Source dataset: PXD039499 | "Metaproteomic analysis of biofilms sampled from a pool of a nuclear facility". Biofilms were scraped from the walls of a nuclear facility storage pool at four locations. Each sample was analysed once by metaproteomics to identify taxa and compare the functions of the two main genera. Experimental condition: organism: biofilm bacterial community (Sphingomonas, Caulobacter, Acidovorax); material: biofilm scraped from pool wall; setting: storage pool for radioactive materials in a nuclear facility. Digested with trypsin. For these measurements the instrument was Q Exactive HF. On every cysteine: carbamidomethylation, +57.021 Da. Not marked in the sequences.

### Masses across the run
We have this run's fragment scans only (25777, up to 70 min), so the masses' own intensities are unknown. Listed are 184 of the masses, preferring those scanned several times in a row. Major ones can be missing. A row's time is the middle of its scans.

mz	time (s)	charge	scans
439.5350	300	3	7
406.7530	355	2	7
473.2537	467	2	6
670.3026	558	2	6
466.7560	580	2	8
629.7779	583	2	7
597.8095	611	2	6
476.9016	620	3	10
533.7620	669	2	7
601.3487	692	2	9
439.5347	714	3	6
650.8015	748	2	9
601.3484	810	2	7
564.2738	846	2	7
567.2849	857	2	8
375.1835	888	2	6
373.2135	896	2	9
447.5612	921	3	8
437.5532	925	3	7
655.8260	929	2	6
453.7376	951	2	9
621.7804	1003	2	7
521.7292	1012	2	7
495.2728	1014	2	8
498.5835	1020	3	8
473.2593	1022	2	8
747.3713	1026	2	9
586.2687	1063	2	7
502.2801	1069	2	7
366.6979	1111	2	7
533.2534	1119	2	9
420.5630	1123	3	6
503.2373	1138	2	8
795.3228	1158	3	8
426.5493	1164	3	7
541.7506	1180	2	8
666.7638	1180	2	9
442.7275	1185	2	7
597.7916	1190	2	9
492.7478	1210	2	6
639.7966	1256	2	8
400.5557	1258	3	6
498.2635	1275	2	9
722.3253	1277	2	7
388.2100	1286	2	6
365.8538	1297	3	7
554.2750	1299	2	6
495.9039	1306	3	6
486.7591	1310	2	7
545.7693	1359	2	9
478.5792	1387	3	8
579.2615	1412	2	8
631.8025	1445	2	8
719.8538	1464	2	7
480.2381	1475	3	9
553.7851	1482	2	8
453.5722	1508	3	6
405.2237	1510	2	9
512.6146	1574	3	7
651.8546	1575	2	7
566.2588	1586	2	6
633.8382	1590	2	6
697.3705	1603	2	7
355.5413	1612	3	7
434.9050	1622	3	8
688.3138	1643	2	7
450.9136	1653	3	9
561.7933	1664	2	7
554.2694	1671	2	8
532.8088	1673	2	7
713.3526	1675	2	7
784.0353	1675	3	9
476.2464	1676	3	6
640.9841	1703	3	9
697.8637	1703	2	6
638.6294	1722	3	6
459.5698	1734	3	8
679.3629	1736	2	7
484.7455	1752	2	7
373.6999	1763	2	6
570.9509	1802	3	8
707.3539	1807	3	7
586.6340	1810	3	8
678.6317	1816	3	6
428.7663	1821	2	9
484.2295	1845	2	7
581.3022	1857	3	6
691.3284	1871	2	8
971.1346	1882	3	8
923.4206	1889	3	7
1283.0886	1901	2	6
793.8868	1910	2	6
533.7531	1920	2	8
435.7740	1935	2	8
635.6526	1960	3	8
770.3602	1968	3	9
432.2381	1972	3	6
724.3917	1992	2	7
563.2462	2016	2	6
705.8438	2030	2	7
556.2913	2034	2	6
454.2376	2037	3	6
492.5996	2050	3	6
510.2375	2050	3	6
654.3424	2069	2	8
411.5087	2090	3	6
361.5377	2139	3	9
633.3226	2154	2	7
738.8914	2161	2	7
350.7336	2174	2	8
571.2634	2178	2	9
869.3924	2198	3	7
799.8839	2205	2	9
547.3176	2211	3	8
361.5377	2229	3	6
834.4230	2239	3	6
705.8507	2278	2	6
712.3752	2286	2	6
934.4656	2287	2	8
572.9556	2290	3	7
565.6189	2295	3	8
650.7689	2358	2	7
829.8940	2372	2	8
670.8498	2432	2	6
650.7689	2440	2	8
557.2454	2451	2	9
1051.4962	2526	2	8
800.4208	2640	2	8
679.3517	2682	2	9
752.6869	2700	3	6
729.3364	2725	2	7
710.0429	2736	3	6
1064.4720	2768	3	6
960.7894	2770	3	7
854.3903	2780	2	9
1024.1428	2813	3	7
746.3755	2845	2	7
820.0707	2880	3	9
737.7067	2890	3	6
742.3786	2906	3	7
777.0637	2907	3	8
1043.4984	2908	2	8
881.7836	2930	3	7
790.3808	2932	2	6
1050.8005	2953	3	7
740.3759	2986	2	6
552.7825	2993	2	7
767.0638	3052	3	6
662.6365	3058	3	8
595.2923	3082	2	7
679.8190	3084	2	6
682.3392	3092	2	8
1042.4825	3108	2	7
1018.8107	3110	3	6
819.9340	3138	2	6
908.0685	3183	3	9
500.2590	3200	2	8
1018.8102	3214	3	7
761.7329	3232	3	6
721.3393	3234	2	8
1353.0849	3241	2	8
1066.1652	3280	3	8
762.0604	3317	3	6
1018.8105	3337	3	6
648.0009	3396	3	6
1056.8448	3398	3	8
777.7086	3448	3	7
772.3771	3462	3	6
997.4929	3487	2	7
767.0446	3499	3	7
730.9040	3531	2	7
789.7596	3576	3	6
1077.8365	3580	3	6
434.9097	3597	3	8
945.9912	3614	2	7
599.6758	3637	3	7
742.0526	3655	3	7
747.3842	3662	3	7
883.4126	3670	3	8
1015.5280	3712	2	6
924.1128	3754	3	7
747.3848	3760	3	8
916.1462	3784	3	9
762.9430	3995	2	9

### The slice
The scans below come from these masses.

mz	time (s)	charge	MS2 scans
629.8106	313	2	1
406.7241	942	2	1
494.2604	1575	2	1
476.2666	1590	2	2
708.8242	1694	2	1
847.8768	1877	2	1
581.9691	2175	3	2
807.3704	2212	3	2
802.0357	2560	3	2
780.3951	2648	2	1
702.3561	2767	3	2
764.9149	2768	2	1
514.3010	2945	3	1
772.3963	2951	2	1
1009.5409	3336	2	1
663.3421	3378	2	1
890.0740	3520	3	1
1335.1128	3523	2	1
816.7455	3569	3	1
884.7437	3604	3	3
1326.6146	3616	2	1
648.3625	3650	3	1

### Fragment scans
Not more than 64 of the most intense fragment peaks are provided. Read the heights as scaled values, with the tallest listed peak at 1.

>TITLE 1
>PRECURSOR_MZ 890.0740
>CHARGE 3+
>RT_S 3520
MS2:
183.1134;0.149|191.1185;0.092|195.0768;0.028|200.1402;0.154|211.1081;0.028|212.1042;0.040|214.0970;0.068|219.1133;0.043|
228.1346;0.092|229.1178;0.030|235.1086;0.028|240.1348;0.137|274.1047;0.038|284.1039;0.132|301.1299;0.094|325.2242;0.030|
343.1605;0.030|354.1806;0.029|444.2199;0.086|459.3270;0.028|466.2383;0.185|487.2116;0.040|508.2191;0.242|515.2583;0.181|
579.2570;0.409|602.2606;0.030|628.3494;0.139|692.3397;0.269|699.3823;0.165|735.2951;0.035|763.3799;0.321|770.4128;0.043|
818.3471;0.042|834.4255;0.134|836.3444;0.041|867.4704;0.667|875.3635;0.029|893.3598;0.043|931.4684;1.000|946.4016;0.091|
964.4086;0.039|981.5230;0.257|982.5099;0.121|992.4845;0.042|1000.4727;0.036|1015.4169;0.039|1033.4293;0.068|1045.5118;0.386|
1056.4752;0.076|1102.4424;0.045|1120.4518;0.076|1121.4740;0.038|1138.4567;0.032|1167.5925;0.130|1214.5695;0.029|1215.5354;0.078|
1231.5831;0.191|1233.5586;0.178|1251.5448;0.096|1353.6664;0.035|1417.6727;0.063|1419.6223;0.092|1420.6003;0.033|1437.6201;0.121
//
Leading candidate: AFSGEGADTGASSLWWNPAAIAGM[Oxidation]ER (0.99)
Matched peaks: 931.47 [y(9)]; 867.47 [y(9)-CH4SO]; 579.26 [y(5)]; 1045.51 [y(10)]; 763.38 [y(7)]; 692.34 [y(6)]; 508.22 [y(4)]; 1231.58 [y(11)]; 466.24 [y(9) 2+]; 515.26 [y(5)-CH4SO]; 699.38 [y(7)-CH4SO]; 240.13 [int(PAA)]; 1167.59 [y(11)-CH4SO]; 1437.62 [b(15)]; 1251.54 [b(14)]; 301.13 [int(WN)]; 1419.62 [b(15)-H2O]; 191.12 [a(2)]; 946.40 [b(11)-H2O]; 444.22 [y(4)-CH4SO]; 1120.45 [b(13)-H2O]; 1033.43 [b(12)-H2O]; 1417.67 [y(12)]; 893.36 [b(10)]; 219.11 [b(2)]; 770.41 [y(8)-CH4SO]; 836.34 [b(9)]; 212.10 [int(NP)]; 487.21 [int(WWN)]; 964.41 [b(11)]; 274.10 [int(SGE)]; 1353.67 [y(12)-CH4SO]; 735.30 [b(8)]; 1138.46 [b(13)]; 602.26 [b(7)-H2O]; 354.18 [int(NPAA)]; 1214.57 [y(11)-NH3]; 875.36 [b(10)-H2O]; 235.11 [int(FS)]

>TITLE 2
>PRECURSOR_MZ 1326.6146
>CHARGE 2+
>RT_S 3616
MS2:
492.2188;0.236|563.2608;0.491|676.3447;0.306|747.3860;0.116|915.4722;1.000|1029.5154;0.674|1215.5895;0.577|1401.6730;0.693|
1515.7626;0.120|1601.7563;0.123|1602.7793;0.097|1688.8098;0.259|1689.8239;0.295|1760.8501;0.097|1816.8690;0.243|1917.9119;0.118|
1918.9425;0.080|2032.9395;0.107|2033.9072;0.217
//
Compared with scan 1, the neutral mass is about 15.99 Da lighter. Moved by the same mass: that scan's y(5) to 563.26, y(6) to 676.34, y(7) to 747.39, y(9) to 915.47, y(10) to 1029.52.
Leading candidate: AFSGEGADTGASSLWWNPAAIAGMER (0.90)
Matched peaks: 915.47 [y(9)]; 1401.67 [y(12)]; 1029.52 [y(10)]; 1215.59 [y(11)]; 563.26 [y(5)]; 676.34 [y(6)]; 1689.82 [y(15) M+1]; 1688.81 [y(15)]; 1816.87 [y(17)]; 492.22 [y(4)]; 1917.91 [y(18)]; 747.39 [y(7)]; 2032.94 [y(19)]

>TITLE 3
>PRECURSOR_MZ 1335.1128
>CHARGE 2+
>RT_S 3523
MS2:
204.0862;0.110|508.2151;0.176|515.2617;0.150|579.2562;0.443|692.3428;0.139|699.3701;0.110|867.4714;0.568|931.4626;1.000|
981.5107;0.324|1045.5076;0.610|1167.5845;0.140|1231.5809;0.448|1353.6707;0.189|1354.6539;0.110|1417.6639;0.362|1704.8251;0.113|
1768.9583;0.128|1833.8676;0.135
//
Leading candidate: AFSGEGADTGASSLWWNPAAIAGM[Oxidation]ER via the M+1 peak (0.90)
Matched peaks: 931.46 [y(9)]; 1045.51 [y(10)]; 867.47 [y(9)-CH4SO]; 1231.58 [y(11)]; 579.26 [y(5)]; 1417.66 [y(12)]; 981.51 [y(10)-CH4SO]; 1353.67 [y(12)-CH4SO]; 508.22 [y(4)]; 1167.58 [y(11)-CH4SO]; 692.34 [y(6)]; 1704.83 [y(15)]

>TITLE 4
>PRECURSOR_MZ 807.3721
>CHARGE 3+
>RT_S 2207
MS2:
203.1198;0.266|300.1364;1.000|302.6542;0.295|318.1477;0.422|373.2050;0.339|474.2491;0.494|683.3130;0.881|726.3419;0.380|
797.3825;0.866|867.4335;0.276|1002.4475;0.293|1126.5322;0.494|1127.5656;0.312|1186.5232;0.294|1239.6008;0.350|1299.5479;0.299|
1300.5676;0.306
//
Leading candidate: VSMVASTEGGM[Oxidation]DIETVAHDTPEK (0.90)
Matched peaks: 300.14 [b(3)-H2O]; 797.38 [y(7)]; 1126.53 [y(10)]; 474.25 [y(4)]; 318.15 [b(3)]; 726.34 [y(6)]; 1239.60 [y(11)]; 373.21 [y(3)]; 1002.45 [y(19) 2+]

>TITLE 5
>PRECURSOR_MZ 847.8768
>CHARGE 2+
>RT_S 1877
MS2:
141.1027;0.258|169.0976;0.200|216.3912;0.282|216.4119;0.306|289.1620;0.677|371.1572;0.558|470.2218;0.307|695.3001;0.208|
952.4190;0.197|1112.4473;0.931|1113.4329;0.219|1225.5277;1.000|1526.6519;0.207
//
Leading candidate: PASDVICQEYQDNR (0.99)
Matched peaks: 1225.53 [y(9)]; 1112.45 [y(8)]; 289.16 [y(2)]; 371.16 [b(4)]; 470.22 [b(5)]; 141.10 [a(2)]; 1526.65 [y(12)]; 169.10 [b(2)]; 952.42 [y(7)]

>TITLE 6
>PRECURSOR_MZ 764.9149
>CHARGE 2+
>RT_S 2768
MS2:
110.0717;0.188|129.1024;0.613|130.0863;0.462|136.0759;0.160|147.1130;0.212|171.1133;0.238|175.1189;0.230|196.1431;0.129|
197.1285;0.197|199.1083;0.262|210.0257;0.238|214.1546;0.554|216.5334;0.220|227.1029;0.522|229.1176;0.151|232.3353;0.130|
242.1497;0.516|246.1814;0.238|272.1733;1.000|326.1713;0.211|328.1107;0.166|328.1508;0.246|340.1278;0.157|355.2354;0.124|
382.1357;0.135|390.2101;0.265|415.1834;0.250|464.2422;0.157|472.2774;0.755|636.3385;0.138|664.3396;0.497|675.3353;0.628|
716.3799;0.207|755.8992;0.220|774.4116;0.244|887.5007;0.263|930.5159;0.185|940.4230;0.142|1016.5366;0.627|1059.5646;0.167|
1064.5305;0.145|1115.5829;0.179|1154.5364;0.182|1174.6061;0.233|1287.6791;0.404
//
Leading candidate: QLIDETLQIQEAK (0.99)
Matched peaks: 129.10 [y(1)-H2O]; 214.15 [a(2)]; 242.15 [b(2)]; 130.09 [y(1)-NH3]; 1287.68 [y(11)]; 1174.61 [y(10)]; 755.90 [precursor-H2O 2+]; 147.11 [y(1)]; 716.38 [y(6)]; 930.52 [y(8)]; 1059.56 [y(9)]; 355.24 [b(3)]

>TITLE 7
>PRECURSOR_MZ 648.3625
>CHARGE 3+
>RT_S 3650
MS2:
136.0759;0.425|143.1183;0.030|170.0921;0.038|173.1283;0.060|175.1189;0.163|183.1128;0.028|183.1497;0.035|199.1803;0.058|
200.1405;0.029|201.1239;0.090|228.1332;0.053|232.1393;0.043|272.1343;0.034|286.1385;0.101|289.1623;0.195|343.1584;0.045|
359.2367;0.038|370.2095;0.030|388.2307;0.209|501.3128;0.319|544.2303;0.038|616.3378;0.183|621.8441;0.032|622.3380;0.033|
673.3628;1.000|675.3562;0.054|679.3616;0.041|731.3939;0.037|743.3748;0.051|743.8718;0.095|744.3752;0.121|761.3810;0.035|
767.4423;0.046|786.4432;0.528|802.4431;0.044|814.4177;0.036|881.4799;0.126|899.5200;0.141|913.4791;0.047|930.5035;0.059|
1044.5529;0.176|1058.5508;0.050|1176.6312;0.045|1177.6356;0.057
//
Leading candidate: AAIGGIGGAVGGYLLGDLVGGR (0.65) or AAIGGLGGAVGGYLLGDLVGGR (0.35)
Mass alone cannot separate the I and L versions.
Matched peaks under the best match: 673.36 [y(7)]; 786.44 [y(8)]; 136.08 [Y immonium]; 501.31 [y(5)]; 388.23 [y(4)]; 289.16 [y(3)]; 616.34 [y(6)]; 1044.55 [b(13)]; 175.12 [y(1)]; 899.52 [y(9)]; 881.48 [b(12)]; 286.14 [int(LGD)]; 1177.64 [y(12) M+1]; 767.44 [b(10)]; 1176.63 [y(12)]; 232.14 [y(2)]; 272.13 [y(3)-NH3]; 370.21 [b(5)]
Another precursor seems to contribute: LNDLEDALQQAKEDLAR (3+, m/z 648.00): 228.13 [b(2)]; 343.16 [b(3)]; 359.24 [y(3)]; 802.44 [y(7)]; 930.50 [y(8)]; 1058.55 [y(9)]

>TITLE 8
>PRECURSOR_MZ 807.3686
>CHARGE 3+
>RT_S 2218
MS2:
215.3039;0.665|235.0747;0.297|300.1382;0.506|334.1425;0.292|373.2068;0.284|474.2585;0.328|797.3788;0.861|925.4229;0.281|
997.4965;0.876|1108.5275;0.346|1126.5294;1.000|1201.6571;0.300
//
The same precursor as scan 4 and at about the same time. A modification may sit on another residue here, which would move the fragments between the two sites. Shared peaks include scan 4's y(3), y(4), y(7) and y(10).
Leading candidate: VSM[Oxidation]VASTEGGMDIETVAHDTPEK (0.50) or VSMVASTEGGM[Oxidation]DIETVAHDTPEK (0.35)
The peaks do not settle the modification site.
Matched peaks under the best match: 1126.53 [y(10)]; 997.50 [y(9)]; 797.38 [y(7)]; 1108.53 [y(10)-H2O]; 474.26 [y(4)]; 235.07 [int(SM[Oxidation])]; 334.14 [b(3)]; 373.21 [y(3)]

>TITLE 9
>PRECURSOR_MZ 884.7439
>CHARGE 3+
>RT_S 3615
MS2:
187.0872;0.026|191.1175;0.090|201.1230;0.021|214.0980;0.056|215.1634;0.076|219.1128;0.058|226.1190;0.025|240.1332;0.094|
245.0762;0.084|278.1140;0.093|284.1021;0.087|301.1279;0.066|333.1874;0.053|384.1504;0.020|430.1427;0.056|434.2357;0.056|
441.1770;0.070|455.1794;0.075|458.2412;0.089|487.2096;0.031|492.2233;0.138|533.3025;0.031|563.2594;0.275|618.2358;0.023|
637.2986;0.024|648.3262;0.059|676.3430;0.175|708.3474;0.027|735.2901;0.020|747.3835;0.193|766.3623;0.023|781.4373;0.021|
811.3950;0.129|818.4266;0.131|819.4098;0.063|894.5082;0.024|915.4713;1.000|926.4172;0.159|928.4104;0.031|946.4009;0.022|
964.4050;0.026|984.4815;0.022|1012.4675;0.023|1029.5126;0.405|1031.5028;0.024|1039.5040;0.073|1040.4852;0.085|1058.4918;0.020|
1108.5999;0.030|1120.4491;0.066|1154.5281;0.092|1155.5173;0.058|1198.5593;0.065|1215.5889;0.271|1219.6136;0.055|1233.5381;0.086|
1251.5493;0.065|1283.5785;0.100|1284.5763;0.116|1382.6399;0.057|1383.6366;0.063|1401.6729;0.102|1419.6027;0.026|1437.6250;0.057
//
The same neutral mass as scan 2, in a different charge state and at about the same time. The peaks in common include scan 2's y(4), y(5), y(6), y(7), y(9), y(10), y(11) and y(12).
Leading candidate: AFSGEGADTGASSLWWNPAAIAGMER (0.90)
Matched peaks: 915.47 [y(9)]; 1029.51 [y(10)]; 563.26 [y(5)]; 1215.59 [y(11)]; 747.38 [y(7)]; 676.34 [y(6)]; 492.22 [y(4)]; 818.43 [y(8)]; 1401.67 [y(12)]; 240.13 [int(PAA)]; 191.12 [a(2)]; 458.24 [y(9) 2+]; 1233.54 [b(14)-H2O]; 301.13 [int(WN)]; 1120.45 [b(13)-H2O]; 1198.56 [y(11)-NH3]; 1251.55 [b(14)]; 219.11 [b(2)]; 1437.63 [b(15)]; 487.21 [int(WWN)]; 1419.60 [b(15)-H2O]; 964.41 [b(11)]; 946.40 [b(11)-H2O]; 201.12 [int(SL)]; 735.29 [b(8)]
Another precursor seems to contribute: SWYVGIEGGGM[Oxidation]IVEDIDYDVTGTR (3+, m/z 883.41): 333.19 [y(3)]; 434.24 [y(4)]; 533.30 [y(5)]; 648.33 [y(6)]; 811.40 [y(7)]; 926.42 [y(8)]; 1039.50 [y(9)]; 1154.53 [y(10)]; 1283.58 [y(11)]; 1382.64 [y(12)]

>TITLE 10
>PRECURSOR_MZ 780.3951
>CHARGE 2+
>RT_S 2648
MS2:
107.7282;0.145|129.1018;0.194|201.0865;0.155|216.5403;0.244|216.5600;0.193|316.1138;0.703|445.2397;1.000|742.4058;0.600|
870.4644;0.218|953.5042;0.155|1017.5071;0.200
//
Leading candidate: AEDLLM[Oxidation]GAPSLPSNK via the M+1 peak (0.90)
Matched peaks: 445.24 [y(4)]; 316.11 [b(3)]; 742.41 [y(7)]; 870.46 [y(9)]; 1017.51 [y(10)]; 129.10 [y(1)-H2O]; 953.50 [y(10)-CH4SO]; 201.09 [b(2)]

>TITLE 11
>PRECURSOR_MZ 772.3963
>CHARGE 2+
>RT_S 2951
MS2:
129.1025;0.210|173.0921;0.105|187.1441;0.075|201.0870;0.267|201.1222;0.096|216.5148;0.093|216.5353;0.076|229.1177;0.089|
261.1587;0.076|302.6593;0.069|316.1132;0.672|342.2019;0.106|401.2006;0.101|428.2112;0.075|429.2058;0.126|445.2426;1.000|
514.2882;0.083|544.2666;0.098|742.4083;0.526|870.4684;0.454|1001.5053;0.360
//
Leading candidate: AEDLLMGAPSLPSNK via the M+1 peak (0.99)
Matched peaks: 445.24 [y(4)]; 316.11 [b(3)]; 742.41 [y(7)]; 870.47 [y(9)]; 1001.51 [y(10)]; 201.09 [b(2)]; 129.10 [y(1)-H2O]; 429.21 [b(4)]; 342.20 [int(DLL)]; 173.09 [a(2)]; 401.20 [a(4)]; 201.12 [int(SL)]; 229.12 [int(DL)]; 261.16 [y(2)]; 428.21 [y(4)-NH3]

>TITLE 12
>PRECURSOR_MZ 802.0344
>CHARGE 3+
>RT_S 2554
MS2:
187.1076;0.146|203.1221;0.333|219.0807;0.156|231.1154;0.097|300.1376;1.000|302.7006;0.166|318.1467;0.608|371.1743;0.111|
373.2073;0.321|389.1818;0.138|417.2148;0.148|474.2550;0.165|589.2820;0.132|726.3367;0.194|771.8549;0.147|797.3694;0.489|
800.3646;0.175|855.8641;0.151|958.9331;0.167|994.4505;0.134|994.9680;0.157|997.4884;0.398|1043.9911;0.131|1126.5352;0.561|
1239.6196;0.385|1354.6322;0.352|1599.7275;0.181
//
Relative to scan 4, the neutral mass is about 16.01 Da lighter. Shared peaks include scan 4's b(3), y(3), y(4), y(6), y(7), y(10) and y(11). Shifted by that mass, divided by the ion's charge: scan 4's y(19) 2+ to 994.45.
Leading candidate: VSMVASTEGGMDIETVAHDTPEK (0.90)
Matched peaks: 300.14 [b(3)-H2O]; 318.15 [b(3)]; 1126.54 [y(10)]; 797.37 [y(7)]; 997.49 [y(9)]; 1239.62 [y(11)]; 1354.63 [y(12)]; 203.12 [int(MV-CO)]; 373.21 [y(3)]; 726.34 [y(6)]; 1599.73 [y(15)]; 800.36 [y(15) 2+]; 958.93 [y(18) 2+]; 474.26 [y(4)]; 219.08 [int(SM)]; 417.21 [b(4)]; 771.85 [y(14) 2+]; 187.11 [b(2)]; 389.18 [int(SMVA)]; 994.45 [y(19) 2+]; 589.28 [y(5)]; 1043.99 [y(20) 2+]; 231.12 [int(MV)]

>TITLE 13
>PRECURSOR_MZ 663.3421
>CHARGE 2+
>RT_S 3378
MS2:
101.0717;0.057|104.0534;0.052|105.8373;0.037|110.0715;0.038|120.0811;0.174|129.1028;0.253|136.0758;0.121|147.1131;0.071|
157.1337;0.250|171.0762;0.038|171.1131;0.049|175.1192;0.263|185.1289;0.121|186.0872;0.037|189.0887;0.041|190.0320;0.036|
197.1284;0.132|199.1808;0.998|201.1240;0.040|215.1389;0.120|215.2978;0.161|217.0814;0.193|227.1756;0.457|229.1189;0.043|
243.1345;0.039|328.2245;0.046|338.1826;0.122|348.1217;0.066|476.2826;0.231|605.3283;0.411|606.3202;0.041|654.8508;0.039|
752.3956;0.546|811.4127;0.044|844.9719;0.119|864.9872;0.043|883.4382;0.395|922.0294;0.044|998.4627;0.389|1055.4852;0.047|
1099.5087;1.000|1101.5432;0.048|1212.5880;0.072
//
Leading candidate: LLTDMFETTVR (0.99)
Matched peaks: 1099.51 [y(9)]; 199.18 [a(2)]; 752.40 [y(6)]; 227.18 [b(2)]; 605.33 [y(5)]; 883.44 [y(7)]; 998.46 [y(8)]; 175.12 [y(1)]; 476.28 [y(4)]; 217.08 [int(TD)]; 120.08 [F immonium]; 197.13 [int(LT-H2O)]; 215.14 [int(LT)]; 1212.59 [y(10)]; 348.12 [int(TDM)]; 104.05 [M immonium]; 328.22 [b(3)]; 189.09 [int(TD-CO)]; 201.12 [int(TV)]

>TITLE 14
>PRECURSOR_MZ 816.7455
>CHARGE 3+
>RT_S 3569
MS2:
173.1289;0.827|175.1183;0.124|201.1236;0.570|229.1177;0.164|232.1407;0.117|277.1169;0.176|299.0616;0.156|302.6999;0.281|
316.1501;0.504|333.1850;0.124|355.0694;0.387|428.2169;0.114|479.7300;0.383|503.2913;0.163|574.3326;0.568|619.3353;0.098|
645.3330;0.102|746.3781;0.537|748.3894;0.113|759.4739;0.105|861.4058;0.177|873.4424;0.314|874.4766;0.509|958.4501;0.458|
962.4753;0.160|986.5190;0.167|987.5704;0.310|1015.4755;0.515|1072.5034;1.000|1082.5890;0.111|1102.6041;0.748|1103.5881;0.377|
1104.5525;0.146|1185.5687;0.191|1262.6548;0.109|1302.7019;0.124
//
Leading candidate: QIYVNPTGLFEIGGPDGDAGLTGR via the M+1 peak (0.99)
Matched peaks: 1072.50 [y(12)]; 574.33 [y(6)]; 746.38 [y(8)]; 1015.48 [y(11)]; 958.45 [y(10)]; 479.73 [y(10) 2+]; 873.44 [b(8)]; 1185.57 [y(13)]; 861.41 [y(9)]; 277.12 [int(FE)]; 986.52 [b(9)]; 503.29 [y(5)]; 175.12 [y(1)]; 333.19 [y(3)]; 232.14 [y(2)]; 1262.65 [b(11)]

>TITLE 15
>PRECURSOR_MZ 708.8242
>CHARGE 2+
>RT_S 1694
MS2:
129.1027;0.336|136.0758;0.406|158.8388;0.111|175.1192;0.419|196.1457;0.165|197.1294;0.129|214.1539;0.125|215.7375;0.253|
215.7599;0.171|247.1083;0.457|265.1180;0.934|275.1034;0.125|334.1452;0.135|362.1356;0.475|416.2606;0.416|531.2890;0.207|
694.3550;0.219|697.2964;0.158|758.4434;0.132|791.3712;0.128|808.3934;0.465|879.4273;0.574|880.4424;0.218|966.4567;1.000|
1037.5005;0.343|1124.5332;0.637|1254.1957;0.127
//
Leading candidate: EYSASANYDLQR (0.99)
Matched peaks: 966.46 [y(8)]; 265.12 [a(2)]; 1124.53 [y(10)]; 879.43 [y(7)]; 362.14 [b(3)-H2O]; 808.39 [y(6)]; 175.12 [y(1)]; 416.26 [y(3)]; 136.08 [Y immonium]; 1037.50 [y(9)]; 694.36 [y(5)]; 531.29 [y(4)]; 791.37 [y(6)-NH3]; 275.10 [b(2)-H2O]

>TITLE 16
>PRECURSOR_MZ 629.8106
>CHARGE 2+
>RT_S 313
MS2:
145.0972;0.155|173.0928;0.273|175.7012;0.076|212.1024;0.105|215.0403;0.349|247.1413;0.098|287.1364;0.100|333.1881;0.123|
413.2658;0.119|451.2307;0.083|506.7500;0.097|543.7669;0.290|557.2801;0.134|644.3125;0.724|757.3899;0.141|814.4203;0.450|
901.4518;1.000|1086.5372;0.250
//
Leading candidate: ATGQSGISSHGTR (0.99)
Matched peaks: 901.45 [y(9)]; 644.31 [y(6)]; 814.42 [y(8)]; 543.77 [y(11) 2+]; 173.09 [b(2)]; 1086.54 [y(11)]; 145.10 [a(2)]; 757.39 [y(7)]; 557.28 [y(5)]; 333.19 [y(3)]; 212.10 [b(3)-H2O]; 287.14 [int(TGQ)]; 506.75 [y(10)-NH3 2+]; 451.23 [y(9) 2+]

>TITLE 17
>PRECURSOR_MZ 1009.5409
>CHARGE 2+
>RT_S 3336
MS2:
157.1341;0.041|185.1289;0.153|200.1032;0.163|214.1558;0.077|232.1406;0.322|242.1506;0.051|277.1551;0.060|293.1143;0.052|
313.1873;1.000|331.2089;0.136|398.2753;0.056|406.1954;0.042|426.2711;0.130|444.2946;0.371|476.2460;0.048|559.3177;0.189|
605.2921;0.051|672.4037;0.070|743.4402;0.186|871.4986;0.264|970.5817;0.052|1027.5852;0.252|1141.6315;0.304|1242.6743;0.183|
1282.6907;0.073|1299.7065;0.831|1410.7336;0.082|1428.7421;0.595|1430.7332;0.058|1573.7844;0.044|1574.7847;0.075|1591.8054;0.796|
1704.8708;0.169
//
Leading candidate: IAQIYEGTNGVQALDLVGR via the M+1 peak (0.99)
Matched peaks: 313.19 [b(3)]; 1299.71 [y(13)]; 1591.81 [y(15)]; 1428.74 [y(14)]; 444.29 [y(4)]; 232.14 [y(2)]; 1141.63 [y(11)]; 871.50 [y(8)]; 1027.59 [y(10)]; 559.32 [y(5)]; 743.44 [y(7)]; 1242.67 [y(12)]; 200.10 [int(AQ)]; 185.13 [b(2)]; 331.21 [y(3)]; 426.27 [b(4)]; 1410.73 [y(14)-H2O]; 214.16 [int(QI-CO)]; 1574.78 [y(15)-NH3]; 672.40 [y(6)]; 277.16 [int(IY)]; 398.28 [a(4)]; 293.11 [int(YE)]; 242.15 [int(QI)]; 1573.78 [b(15)]; 406.20 [int(IYE)]; 157.13 [a(2)]

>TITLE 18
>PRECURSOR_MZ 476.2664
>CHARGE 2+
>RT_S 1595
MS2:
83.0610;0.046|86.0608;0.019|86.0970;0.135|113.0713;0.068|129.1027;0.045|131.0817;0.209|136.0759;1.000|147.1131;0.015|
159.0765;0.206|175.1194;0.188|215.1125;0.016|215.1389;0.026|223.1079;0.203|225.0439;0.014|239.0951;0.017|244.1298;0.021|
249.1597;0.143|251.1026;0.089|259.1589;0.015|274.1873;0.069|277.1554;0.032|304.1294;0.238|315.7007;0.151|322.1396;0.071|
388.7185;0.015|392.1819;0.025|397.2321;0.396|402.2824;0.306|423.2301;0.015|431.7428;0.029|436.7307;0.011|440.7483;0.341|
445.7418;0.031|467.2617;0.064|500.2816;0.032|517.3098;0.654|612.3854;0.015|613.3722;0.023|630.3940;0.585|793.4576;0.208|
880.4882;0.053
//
Leading candidate: ASYLDVRK (0.99)
Matched peaks: 136.08 [Y immonium]; 517.31 [y(4)]; 630.39 [y(5)]; 397.23 [y(6) 2+]; 440.75 [y(7) 2+]; 402.28 [y(3)]; 304.13 [b(3)-H2O]; 131.08 [a(2)]; 793.46 [y(6)]; 159.08 [b(2)]; 223.11 [int(SY-CO)]; 315.70 [y(5) 2+]; 249.16 [int(YL-CO)]; 86.10 [L/I immonium]; 251.10 [int(SY)]; 322.14 [b(3)]; 467.26 [precursor-H2O 2+]; 880.49 [y(7)]; 129.10 [y(1)-H2O]; 277.16 [int(YL)]; 500.28 [y(4)-NH3]; 431.74 [y(7)-H2O 2+]; 392.18 [int(YLD)]; 613.37 [y(5)-NH3]; 388.72 [y(6)-NH3 2+]; 147.11 [y(1)]; 259.16 [y(4) 2+]; 612.39 [y(5)-H2O]

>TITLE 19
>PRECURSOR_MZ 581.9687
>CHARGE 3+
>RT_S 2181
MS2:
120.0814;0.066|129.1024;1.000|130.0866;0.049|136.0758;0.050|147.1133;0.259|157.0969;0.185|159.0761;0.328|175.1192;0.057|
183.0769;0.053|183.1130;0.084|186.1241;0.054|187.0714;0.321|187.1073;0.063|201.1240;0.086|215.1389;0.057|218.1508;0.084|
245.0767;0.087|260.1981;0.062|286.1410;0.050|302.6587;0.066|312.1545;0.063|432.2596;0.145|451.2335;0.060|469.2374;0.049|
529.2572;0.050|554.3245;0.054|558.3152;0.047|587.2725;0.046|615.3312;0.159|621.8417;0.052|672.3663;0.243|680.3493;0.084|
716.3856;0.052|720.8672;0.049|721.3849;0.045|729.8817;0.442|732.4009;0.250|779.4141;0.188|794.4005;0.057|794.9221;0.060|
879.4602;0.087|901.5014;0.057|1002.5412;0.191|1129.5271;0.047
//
Leading candidate: GVEVDEITGKTPEELK (0.90)
Matched peaks: 129.10 [a(2)]; 729.88 [y(13) 2+]; 159.08 [int(TG)]; 147.11 [y(1)]; 1002.54 [y(9)]; 157.10 [b(2)]; 615.33 [y(5)]; 245.08 [int(DE)]; 680.35 [y(12) 2+]; 260.20 [y(2)]; 901.50 [y(8)]; 794.40 [y(14) 2+]; 215.14 [int(IT)]; 186.12 [int(GK)]; 716.39 [y(6)]; 286.14 [b(3)]; 130.09 [y(1)-NH3]; 558.32 [y(10) 2+]; 721.38 [y(13)-NH3 2+]

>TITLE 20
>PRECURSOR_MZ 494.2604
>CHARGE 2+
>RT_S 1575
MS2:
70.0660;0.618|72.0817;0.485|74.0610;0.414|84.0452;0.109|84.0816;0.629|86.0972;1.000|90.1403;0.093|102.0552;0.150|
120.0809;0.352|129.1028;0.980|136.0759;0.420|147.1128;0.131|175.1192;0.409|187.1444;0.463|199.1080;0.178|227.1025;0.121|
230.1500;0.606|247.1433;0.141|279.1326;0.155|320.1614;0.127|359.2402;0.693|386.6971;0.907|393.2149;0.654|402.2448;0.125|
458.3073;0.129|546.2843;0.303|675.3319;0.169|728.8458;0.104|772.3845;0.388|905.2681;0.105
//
Leading candidate: unknown

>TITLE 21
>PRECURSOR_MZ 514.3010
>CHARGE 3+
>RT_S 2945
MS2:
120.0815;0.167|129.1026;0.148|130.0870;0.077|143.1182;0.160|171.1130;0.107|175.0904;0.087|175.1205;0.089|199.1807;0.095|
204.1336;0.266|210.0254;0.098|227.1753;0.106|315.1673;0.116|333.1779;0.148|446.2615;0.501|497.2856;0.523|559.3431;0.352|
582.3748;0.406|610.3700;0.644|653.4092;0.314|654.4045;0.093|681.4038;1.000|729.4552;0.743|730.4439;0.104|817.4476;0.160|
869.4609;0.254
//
Leading candidate: RPVSGIAMGLILEGK (0.99)
Matched peaks: 681.40 [b(7)]; 729.46 [y(7)]; 610.37 [b(6)]; 497.29 [b(5)]; 446.26 [y(4)]; 582.37 [a(6)]; 559.34 [y(5)]; 653.41 [a(7)]; 204.13 [y(2)]; 869.46 [b(9)]; 143.12 [int(GI-CO)]; 129.10 [y(1)-H2O]; 333.18 [y(3)]; 315.17 [y(3)-H2O]; 171.11 [int(GI)]; 227.18 [int(LI)]; 199.18 [int(LI-CO)]; 130.09 [y(1)-NH3]

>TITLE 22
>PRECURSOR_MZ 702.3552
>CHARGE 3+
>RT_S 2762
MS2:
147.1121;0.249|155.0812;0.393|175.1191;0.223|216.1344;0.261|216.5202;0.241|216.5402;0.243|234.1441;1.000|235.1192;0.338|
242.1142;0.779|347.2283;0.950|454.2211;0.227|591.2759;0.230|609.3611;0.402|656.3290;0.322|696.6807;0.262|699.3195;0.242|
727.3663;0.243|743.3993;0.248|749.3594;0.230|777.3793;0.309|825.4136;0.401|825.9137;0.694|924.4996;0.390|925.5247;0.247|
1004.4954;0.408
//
Leading candidate: PGSITPHTDFQSEVYVLSK (0.99)
Matched peaks: 234.14 [y(2)]; 347.23 [y(3)]; 242.11 [b(3)]; 825.91 [y(14) 2+ M+1]; 1004.50 [y(18) 2+]; 609.36 [y(5)]; 825.41 [y(14) 2+]; 155.08 [b(2)]; 924.50 [y(8)]; 235.12 [int(PH)]; 696.68 [precursor-NH3 3+]; 216.13 [y(2)-H2O]; 147.11 [y(1)]; 699.32 [b(13) 2+]; 591.28 [b(11) 2+]

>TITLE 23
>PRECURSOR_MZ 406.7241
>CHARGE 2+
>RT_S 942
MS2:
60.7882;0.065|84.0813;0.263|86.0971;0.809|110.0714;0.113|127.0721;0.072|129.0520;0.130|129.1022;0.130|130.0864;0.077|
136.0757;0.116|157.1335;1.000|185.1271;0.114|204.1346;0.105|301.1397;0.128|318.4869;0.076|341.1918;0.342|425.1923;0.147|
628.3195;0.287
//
Leading candidate: ALTWHGK (0.55)
Matched peaks: 157.13 [a(2)]; 86.10 [L/I immonium]; 341.19 [y(3)]; 628.32 [y(5)]; 84.08 [K-NH3 immonium]; 425.19 [int(TWH)]; 129.10 [y(1)-H2O]; 185.13 [b(2)]; 110.07 [H immonium]; 204.13 [y(2)]; 130.09 [y(1)-NH3]

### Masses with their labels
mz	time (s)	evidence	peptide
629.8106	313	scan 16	ATGQSGISSHGTR
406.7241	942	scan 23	ALTWHGK (uncertain)
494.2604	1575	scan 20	unknown
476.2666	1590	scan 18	ASYLDVRK
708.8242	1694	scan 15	EYSASANYDLQR
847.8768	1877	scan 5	PASDVICQEYQDNR
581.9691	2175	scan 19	GVEVDEITGKTPEELK
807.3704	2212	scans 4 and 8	VSMVASTEGGM[Oxidation]DIETVAHDTPEK
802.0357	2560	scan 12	VSMVASTEGGMDIETVAHDTPEK
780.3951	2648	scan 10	AEDLLM[Oxidation]GAPSLPSNK via the M+1 peak
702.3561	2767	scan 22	PGSITPHTDFQSEVYVLSK
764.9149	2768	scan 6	QLIDETLQIQEAK
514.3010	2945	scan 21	RPVSGIAMGLILEGK
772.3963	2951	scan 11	AEDLLMGAPSLPSNK via the M+1 peak
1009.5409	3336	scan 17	IAQIYEGTNGVQALDLVGR via the M+1 peak
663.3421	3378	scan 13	LLTDMFETTVR
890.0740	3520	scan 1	AFSGEGADTGASSLWWNPAAIAGM[Oxidation]ER
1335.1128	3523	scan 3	AFSGEGADTGASSLWWNPAAIAGM[Oxidation]ER via the M+1 peak
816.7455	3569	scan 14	QIYVNPTGLFEIGGPDGDAGLTGR via the M+1 peak
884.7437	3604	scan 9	AFSGEGADTGASSLWWNPAAIAGMER
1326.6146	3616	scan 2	AFSGEGADTGASSLWWNPAAIAGMER
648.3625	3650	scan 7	AAIGGIGGAVGGYLLGDLVGGR (I or L uncertain)